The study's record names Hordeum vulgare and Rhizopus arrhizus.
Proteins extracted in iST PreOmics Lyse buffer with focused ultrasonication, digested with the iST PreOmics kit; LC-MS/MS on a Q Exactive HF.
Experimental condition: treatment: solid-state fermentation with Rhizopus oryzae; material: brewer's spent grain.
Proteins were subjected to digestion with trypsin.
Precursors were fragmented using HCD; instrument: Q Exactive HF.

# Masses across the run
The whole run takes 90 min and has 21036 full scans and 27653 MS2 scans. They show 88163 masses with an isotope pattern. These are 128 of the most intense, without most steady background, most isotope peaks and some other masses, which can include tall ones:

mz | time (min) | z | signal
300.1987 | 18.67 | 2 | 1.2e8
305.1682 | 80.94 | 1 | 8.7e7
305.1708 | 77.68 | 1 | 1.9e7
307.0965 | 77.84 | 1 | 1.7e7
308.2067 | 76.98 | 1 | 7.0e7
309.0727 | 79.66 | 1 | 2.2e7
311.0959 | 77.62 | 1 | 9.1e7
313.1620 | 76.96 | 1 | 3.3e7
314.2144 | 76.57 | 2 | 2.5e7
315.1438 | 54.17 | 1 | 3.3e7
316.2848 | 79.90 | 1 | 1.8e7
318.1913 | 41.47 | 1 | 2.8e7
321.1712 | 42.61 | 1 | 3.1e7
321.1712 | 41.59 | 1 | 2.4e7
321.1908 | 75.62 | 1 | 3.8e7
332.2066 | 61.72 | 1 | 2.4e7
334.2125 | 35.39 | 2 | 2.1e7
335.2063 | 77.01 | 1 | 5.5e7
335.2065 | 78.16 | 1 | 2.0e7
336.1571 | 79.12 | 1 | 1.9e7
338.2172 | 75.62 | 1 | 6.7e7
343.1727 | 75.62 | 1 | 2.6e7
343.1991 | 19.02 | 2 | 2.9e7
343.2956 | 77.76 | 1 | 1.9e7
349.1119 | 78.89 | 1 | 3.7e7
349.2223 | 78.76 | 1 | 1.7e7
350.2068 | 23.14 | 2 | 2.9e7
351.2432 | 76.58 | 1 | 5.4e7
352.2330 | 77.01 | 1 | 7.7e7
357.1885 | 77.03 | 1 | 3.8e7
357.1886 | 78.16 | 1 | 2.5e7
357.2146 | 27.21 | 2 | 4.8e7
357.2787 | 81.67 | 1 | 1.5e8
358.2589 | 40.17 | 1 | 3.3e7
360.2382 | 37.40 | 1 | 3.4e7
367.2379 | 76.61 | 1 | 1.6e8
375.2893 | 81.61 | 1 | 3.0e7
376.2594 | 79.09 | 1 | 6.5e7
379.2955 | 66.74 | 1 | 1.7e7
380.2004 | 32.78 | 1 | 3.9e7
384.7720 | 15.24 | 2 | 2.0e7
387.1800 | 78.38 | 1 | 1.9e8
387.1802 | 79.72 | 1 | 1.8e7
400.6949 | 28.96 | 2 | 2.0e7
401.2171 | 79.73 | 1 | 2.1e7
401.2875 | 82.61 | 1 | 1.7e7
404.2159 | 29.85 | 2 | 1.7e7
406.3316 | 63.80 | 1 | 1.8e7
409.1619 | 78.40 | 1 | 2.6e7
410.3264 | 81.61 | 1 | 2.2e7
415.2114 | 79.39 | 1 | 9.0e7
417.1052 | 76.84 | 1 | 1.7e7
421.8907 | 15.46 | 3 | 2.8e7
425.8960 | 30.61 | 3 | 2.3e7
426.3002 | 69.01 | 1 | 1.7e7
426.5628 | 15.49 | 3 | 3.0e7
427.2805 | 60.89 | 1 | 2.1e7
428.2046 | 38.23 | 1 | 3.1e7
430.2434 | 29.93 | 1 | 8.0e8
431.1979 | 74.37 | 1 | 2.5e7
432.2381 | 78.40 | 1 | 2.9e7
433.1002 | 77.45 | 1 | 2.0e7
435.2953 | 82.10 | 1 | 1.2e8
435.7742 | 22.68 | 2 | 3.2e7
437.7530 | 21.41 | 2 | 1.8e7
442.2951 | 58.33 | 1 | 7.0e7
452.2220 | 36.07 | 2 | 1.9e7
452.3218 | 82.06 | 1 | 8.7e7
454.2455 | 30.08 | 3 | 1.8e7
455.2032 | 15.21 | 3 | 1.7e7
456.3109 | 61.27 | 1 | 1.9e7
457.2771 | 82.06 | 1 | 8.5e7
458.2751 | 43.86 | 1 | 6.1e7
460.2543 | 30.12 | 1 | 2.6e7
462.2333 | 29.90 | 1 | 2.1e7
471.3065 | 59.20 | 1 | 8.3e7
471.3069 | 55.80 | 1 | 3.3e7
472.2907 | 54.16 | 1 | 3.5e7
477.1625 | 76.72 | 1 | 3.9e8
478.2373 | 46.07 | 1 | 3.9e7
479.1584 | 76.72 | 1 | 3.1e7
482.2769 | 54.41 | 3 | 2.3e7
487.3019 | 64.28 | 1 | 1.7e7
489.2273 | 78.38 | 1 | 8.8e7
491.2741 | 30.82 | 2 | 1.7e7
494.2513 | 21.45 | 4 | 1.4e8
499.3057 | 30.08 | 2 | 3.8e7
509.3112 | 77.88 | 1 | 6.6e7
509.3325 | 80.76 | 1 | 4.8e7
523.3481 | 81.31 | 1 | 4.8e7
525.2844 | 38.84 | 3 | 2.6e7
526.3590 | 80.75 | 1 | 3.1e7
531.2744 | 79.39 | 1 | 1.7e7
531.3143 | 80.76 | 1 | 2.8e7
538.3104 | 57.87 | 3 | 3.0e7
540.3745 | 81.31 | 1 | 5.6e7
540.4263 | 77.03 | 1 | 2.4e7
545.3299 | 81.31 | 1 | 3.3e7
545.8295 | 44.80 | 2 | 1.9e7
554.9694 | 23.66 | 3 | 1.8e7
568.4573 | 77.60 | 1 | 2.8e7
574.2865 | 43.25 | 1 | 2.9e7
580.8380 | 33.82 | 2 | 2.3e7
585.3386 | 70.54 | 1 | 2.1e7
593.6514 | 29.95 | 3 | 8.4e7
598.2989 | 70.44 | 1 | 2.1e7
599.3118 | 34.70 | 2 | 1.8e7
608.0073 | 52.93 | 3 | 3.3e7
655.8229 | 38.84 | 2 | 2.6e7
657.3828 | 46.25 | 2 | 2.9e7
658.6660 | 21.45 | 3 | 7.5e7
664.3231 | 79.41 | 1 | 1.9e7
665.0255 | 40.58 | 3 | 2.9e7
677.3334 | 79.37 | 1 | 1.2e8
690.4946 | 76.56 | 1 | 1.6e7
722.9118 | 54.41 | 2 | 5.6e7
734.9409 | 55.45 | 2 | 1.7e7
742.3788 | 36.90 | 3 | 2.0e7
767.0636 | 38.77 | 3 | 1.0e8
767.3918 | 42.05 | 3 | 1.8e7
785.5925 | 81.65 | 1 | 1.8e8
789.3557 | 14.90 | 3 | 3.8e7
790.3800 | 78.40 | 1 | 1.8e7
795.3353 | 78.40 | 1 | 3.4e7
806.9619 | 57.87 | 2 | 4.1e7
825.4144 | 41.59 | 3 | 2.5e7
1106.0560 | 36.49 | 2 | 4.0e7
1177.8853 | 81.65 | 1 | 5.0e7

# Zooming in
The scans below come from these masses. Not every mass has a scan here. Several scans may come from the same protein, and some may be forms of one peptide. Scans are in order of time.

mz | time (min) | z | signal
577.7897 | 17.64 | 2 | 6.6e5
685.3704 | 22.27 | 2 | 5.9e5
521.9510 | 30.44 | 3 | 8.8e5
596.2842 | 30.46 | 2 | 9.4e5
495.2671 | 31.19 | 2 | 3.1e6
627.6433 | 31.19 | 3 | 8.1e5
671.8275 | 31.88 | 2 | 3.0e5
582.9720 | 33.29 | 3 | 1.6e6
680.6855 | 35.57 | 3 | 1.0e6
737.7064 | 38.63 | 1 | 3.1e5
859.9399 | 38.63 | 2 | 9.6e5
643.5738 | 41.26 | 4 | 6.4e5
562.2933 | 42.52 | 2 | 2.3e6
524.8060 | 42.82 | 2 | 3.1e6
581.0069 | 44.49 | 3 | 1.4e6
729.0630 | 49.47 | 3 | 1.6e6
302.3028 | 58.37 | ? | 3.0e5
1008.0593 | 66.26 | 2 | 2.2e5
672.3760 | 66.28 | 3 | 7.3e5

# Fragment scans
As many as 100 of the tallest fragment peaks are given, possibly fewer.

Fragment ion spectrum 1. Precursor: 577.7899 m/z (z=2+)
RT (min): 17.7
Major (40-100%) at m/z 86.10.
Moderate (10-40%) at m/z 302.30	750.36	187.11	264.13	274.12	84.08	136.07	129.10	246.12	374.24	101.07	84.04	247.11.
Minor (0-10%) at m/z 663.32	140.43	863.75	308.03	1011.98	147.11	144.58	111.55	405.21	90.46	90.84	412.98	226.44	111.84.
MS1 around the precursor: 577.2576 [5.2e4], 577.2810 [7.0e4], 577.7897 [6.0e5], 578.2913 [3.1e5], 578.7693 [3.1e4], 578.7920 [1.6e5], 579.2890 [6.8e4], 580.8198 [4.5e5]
Ranked matches:
1. QYISSSDNLK: 0.90
Marked peaks: imm. Q-NH3 84.04, imm. K-NH3 84.08, imm. L/I 86.10, a1 101.07, y1-H2O 129.10, imm. Y 136.07, y1 147.11, a2 264.13, b2-H2O 274.12, y3 374.24, b3 405.21, y6 663.32, y7 750.36

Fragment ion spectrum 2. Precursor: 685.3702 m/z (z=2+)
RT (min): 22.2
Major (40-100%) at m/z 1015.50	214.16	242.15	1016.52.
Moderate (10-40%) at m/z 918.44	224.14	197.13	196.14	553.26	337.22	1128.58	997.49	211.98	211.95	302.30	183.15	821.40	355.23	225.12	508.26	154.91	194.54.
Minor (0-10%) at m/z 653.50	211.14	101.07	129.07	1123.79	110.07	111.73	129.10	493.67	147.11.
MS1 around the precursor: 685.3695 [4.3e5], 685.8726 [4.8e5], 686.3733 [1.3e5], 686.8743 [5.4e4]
Ranked matches:
1. QILPPGSVDNTTK: 0.90
Marked peaks: a1 101.07, y1-H2O 129.10, y1 147.11, int LP-CO 183.15, int LP 211.14, a2 214.16, b2-H2O 224.14, b2-NH3 225.12, b2 242.15, b3-H2O 337.22, b3 355.23, y10^2+ 508.26, int PPGSVD 553.26, y8 821.40, y9 918.44, y10-H2O 997.49, y10 1015.50, y11 1128.58

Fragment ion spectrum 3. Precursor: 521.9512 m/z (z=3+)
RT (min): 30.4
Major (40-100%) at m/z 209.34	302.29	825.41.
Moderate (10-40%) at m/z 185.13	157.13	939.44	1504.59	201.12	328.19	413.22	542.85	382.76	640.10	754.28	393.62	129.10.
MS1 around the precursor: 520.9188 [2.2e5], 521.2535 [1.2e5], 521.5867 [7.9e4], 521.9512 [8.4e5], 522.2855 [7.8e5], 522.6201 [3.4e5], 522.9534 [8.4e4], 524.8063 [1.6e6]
Ranked matches:
1. LAVDLLNPSVEHEK: 0.90
Marked peaks: y1-H2O 129.10, a2 157.13, b2 185.13, int VDL 328.19, y3 413.22, y7 825.41, y8 939.44

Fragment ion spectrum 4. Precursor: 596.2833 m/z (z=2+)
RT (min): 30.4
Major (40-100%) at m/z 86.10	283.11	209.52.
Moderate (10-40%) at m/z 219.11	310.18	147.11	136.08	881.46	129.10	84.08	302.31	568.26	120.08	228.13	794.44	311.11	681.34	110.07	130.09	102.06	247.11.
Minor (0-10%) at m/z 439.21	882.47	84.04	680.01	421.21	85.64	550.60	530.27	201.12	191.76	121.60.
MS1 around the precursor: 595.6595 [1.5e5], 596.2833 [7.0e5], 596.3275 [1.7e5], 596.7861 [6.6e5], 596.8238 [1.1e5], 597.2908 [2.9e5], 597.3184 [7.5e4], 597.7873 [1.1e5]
Ranked matches:
1. M(+15.99)YSLIEEYK: 0.99
Marked peaks: imm. E-H2O 84.04, imm. K-NH3 84.08, imm. L/I 86.10, imm. E 102.06, y1-H2O 129.10, y1-NH3 130.09, imm. Y 136.08, y1 147.11, int SL 201.12, b2-CH4SO 247.11, a2 283.11, y2 310.18, b2 311.11, y3-H2O 421.21, y3 439.21, y4 568.26, y5 681.34, y6 794.44, y7 881.46

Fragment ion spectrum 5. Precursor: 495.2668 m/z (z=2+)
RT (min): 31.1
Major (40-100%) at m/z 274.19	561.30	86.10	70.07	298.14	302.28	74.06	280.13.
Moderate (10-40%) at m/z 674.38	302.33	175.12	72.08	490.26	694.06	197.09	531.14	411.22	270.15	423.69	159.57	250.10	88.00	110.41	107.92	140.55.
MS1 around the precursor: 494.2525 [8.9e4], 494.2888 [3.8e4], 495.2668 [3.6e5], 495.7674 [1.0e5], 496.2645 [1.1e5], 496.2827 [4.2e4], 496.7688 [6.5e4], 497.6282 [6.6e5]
Ranked matches:
1. (+42.01)-ATTLATDVR: 0.99
Marked peaks: imm. V 72.08, imm. T 74.06, imm. L/I 86.10, y1 175.12, b2-H2O 197.09, y2 274.19, b3-H2O 298.14, b4-H2O 411.22, y4 490.26, y5 561.30, y6 674.38

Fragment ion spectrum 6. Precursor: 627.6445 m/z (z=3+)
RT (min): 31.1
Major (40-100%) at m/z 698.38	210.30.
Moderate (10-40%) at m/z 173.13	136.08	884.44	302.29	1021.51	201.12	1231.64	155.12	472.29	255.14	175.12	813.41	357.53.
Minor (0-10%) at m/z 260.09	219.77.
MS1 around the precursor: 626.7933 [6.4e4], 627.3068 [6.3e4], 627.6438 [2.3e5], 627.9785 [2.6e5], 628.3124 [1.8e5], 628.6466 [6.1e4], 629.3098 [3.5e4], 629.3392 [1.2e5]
Ranked matches:
1. LSGDYNPLHADPELSPR: 0.99
Marked peaks: imm. Y 136.08, a2 173.13, y1 175.12, b2 201.12, y2-NH3 255.14, int SGD 260.09, y4 472.29, y6 698.38, y7 813.41, y8 884.44, y9 1021.51, y11 1231.64

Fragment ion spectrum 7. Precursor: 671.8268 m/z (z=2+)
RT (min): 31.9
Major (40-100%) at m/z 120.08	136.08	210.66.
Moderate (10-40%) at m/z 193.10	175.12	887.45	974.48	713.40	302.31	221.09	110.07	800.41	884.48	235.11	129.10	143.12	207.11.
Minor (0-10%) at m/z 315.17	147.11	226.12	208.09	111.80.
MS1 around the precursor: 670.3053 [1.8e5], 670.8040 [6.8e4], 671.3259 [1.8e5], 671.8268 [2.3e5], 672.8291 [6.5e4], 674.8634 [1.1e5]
Ranked matches:
1. GYFSSSPNVLDR at M+1: 0.99
Marked peaks: imm. F 120.08, imm. Y 136.08, y1 175.12, a2 193.10, int FS-CO 207.11, b2 221.09, int FS 235.11, y6 713.40, y7 800.41, y8 887.45, y9 974.48

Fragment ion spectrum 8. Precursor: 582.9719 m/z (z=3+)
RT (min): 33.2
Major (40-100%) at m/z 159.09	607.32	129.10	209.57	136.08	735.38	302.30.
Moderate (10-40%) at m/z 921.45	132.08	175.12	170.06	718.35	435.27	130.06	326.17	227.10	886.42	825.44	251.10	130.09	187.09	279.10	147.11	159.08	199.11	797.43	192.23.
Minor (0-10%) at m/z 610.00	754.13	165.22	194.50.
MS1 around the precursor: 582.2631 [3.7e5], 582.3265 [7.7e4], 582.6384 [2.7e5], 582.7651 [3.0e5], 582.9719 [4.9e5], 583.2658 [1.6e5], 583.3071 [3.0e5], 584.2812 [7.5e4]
Ranked matches:
1. KVPEVNSAWQGDFIR at M+1: 0.90
Marked peaks: imm. W 159.09, y1 175.12, int VPE 326.17, y3 435.27, y5 607.32, y6-NH3 718.35, y6 735.38, b8 825.44, y7 921.45

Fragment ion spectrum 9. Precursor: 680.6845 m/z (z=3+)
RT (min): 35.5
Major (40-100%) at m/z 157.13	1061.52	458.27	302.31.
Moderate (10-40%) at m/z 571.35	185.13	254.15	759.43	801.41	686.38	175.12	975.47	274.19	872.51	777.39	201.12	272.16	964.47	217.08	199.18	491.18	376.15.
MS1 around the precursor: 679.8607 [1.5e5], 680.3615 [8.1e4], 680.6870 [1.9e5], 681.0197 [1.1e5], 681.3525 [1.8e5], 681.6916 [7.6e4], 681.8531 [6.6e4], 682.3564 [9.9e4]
Ranked matches:
1. ALSEVAGHTLPYDDLPSVR: 0.99
Marked peaks: a2 157.13, y1 175.12, b2 185.13, int LS 201.12, int SE 217.08, b3-H2O 254.15, b3 272.16, y2 274.19, int PYD 376.15, y4 458.27, int PYDD 491.18, y5 571.35, y6 686.38, y7 801.41, y8 964.47, y9 1061.52

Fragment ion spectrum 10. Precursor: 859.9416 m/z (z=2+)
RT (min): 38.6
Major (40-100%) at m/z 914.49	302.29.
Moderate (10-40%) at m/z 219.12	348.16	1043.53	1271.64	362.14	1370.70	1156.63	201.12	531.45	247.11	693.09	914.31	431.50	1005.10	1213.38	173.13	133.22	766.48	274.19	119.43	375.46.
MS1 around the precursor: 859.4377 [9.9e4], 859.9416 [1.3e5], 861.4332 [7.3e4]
Ranked matches:
1. TVM(+15.99)VDLEPTVVDEVR at M+1: 0.75
2. TVM(+15.99)VDLEPSVIDEVR at M+1: 0.20
More than one sequence is compatible with the scan.
Marked peaks (top candidate): a2 173.13, b2 201.12, int VM(+15.99)-CO 219.12, int VM(+15.99) 247.11, y2 274.19, b3 348.16, int M(+15.99)VD 362.14, y8 914.49, y9 1043.53, y10 1156.63, y11 1271.64, y12 1370.70

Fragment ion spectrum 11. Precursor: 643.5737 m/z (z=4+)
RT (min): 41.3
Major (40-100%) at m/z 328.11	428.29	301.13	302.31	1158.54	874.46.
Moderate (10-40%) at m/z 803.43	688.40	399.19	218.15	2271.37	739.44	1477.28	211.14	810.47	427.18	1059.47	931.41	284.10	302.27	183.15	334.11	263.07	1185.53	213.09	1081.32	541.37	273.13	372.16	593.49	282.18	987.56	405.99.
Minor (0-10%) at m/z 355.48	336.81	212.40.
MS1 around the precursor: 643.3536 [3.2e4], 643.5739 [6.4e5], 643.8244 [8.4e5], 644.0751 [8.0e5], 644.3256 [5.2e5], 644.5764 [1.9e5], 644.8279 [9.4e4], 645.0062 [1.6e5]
Ranked matches:
1. YHAQFFHQVPDDVLADM(+15.99)LPLAK: 0.99
Marked peaks: int LP-CO 183.15, int LP 211.14, int PD 213.09, y2 218.15, int DM(+15.99) 263.07, a2 273.13, int PLA 282.18, b2 301.13, int PDD 328.11, b3 372.16, int VPDD 427.18, y4 428.29, y5 541.37, y6 688.40, y7 803.43, y8 874.46, b7 931.41, y9 987.56, b8 1059.47, b9 1158.54

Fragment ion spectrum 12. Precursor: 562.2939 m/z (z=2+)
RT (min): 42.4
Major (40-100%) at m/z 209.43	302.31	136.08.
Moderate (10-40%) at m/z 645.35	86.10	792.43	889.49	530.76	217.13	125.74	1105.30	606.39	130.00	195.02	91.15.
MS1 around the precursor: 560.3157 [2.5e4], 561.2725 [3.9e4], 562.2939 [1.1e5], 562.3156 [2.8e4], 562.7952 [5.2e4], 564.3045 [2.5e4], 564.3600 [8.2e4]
Ranked matches:
1. YAPFEDILR: 0.90
Marked peaks: imm. L/I 86.10, imm. Y 136.08, y5 645.35, y6 792.43, y7 889.49

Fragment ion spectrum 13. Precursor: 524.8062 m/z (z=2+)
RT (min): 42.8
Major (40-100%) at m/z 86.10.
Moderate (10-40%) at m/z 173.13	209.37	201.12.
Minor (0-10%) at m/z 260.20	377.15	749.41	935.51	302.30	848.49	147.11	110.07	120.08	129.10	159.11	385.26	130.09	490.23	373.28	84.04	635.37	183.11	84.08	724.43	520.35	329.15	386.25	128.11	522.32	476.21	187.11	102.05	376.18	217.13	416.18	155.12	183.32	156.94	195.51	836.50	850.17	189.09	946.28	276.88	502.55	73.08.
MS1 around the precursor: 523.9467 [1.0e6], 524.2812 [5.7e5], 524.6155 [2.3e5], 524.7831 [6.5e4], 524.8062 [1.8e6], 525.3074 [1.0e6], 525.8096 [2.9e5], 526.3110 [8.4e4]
Ranked matches:
1. LSVNDFIIK: 0.99
Marked peaks: imm. K-NH3 84.08, imm. L/I 86.10, imm. F 120.08, y1-H2O 129.10, y1-NH3 130.09, y1 147.11, int SV-CO 159.11, a2 173.13, b2-H2O 183.11, int SV 187.11, b2 201.12, y2 260.20, int VND 329.15, y3 373.28, int DFI 376.18, int NDF 377.15, int VNDF 476.21, int NDFI 490.23, y4 520.35, y5 635.37, y6 749.41, y7 848.49, y8 935.51

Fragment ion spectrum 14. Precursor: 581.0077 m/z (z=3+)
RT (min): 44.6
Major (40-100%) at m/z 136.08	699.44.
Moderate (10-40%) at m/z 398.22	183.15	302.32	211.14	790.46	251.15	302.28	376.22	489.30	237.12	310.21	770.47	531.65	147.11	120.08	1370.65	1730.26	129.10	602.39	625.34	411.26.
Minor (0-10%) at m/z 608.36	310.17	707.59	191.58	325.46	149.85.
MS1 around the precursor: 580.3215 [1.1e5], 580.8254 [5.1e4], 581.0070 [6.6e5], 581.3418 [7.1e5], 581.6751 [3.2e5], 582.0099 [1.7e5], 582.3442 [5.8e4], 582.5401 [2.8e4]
Ranked matches:
1. IHFPLVTYAPIISAAK: 0.99
Marked peaks: imm. F 120.08, y1-H2O 129.10, imm. Y 136.08, y1 147.11, int PL-CO 183.15, int PL 211.14, b2 251.15, int PLV 310.21, y4 376.22, b3 398.22, int PLVT 411.26, y5 489.30, y6 602.39, b5 608.36, y7 699.44, y8 770.47, b7-H2O 790.46

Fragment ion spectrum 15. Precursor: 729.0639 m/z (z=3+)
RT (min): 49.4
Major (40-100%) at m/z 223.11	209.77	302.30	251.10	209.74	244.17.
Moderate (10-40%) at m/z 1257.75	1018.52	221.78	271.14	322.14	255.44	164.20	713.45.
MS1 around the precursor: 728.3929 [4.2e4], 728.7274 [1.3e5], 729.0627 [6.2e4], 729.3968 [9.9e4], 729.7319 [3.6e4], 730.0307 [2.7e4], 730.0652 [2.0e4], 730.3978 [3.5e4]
Ranked matches:
1. SYAFLDINPLSEGHALVIPK at M+1: 0.60
Marked peaks: a2 223.11, y2 244.17, b2 251.10, b3 322.14

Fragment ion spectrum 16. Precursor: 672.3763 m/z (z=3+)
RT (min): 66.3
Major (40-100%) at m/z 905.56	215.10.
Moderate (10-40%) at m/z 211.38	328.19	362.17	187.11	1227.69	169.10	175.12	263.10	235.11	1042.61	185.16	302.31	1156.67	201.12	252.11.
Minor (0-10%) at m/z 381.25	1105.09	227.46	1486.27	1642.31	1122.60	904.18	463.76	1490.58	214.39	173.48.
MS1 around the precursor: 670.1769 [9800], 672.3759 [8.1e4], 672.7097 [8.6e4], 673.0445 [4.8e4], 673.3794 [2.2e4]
Ranked matches:
1. VDLVDFVANHPFLFLIR: 0.90
Marked peaks: y1 175.12, a2 187.11, b2 215.10, int DF-CO 235.11, int NH 252.11, int DF 263.10, b3 328.19, int VDF 362.17, y7 905.56, y8 1042.61, y9 1156.67, y10 1227.69

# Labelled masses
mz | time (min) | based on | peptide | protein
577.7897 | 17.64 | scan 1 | QYISSSDNLK | PAZ1
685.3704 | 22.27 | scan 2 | QILPPGSVDNTTK | PAZ1
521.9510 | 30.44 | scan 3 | LAVDLLNPSVEHEK | 40S ribosomal protein S27 (A0A9P6YEB4)
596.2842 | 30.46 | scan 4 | M(+15.99)YSLIEEYK | SS1
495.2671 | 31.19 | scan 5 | (+42.01)-ATTLATDVR | PAZ1
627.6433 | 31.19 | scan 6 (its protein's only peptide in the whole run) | LSGDYNPLHADPELSPR | MaoC-like domain-containing protein (A0A9P6X2T6) (rests on one peptide)
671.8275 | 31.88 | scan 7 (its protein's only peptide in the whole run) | GYFSSSPNVLDR at M+1 | Ubiquitin fusion degradation protein 1 (A0A9P7CDU3) (rests on one peptide)
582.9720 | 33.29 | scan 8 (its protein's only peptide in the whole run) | KVPEVNSAWQGDFIR at M+1 | Acetyltransferase component of pyruvate dehydrogenase complex (A0A9P7C579) (rests on one peptide)
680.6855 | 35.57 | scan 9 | ALSEVAGHTLPYDDLPSVR | NADH-ubiquinone oxidoreductase 78 kDa subunit, mitochondrial (A0A9P7CBN2)
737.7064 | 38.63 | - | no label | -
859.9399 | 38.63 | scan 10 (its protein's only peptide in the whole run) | TVM(+15.99)VDLEPTVVDEVR at M+1 (uncertain) | Tubulin alpha chain (A0A9P7BWY2), if the peptide is right (rests on one peptide)
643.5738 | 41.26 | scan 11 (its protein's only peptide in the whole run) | YHAQFFHQVPDDVLADM(+15.99)LPLAK | HIT domain-containing protein (A0A9P7BUB0) (rests on one peptide)
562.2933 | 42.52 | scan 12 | YAPFEDILR | SS1
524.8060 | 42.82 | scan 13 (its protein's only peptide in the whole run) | LSVNDFIIK | Acetyltransferase component of pyruvate dehydrogenase complex (A0A9P7C579) (rests on one peptide)
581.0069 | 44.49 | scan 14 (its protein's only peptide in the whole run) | IHFPLVTYAPIISAAK | Tubulin alpha chain (A0A9P7BWY2) (rests on one peptide)
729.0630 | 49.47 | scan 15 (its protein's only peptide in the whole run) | SYAFLDINPLSEGHALVIPK at M+1 (uncertain) | HIT domain-containing protein (A0A9P7BUB0), if the peptide is right (rests on one peptide)
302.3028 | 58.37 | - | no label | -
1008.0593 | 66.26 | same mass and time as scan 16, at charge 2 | VDLVDFVANHPFLFLIR | PAZ1
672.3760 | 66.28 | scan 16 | VDLVDFVANHPFLFLIR | PAZ1

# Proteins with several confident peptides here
- Scans 1, 2, 5 and 16: 4 peptides of Serpin-Z4 (PAZ1, P06293, Hordeum vulgare). These scans cover residues 2-10, 161-173, 219-228 and 363-379 of its 399 residues.
- Scans 4 and 12: 2 peptides of Sucrose synthase 1 (SS1, P31922, Hordeum vulgare). These scans cover residues 61-69 and 623-631 of its 807 residues.
- Scans 8 and 13: 2 peptides of Acetyltransferase component of pyruvate dehydrogenase complex (G6F51_011044, A0A9P7C579). These scans cover residues 323-331 and 339-353 of its 497 residues.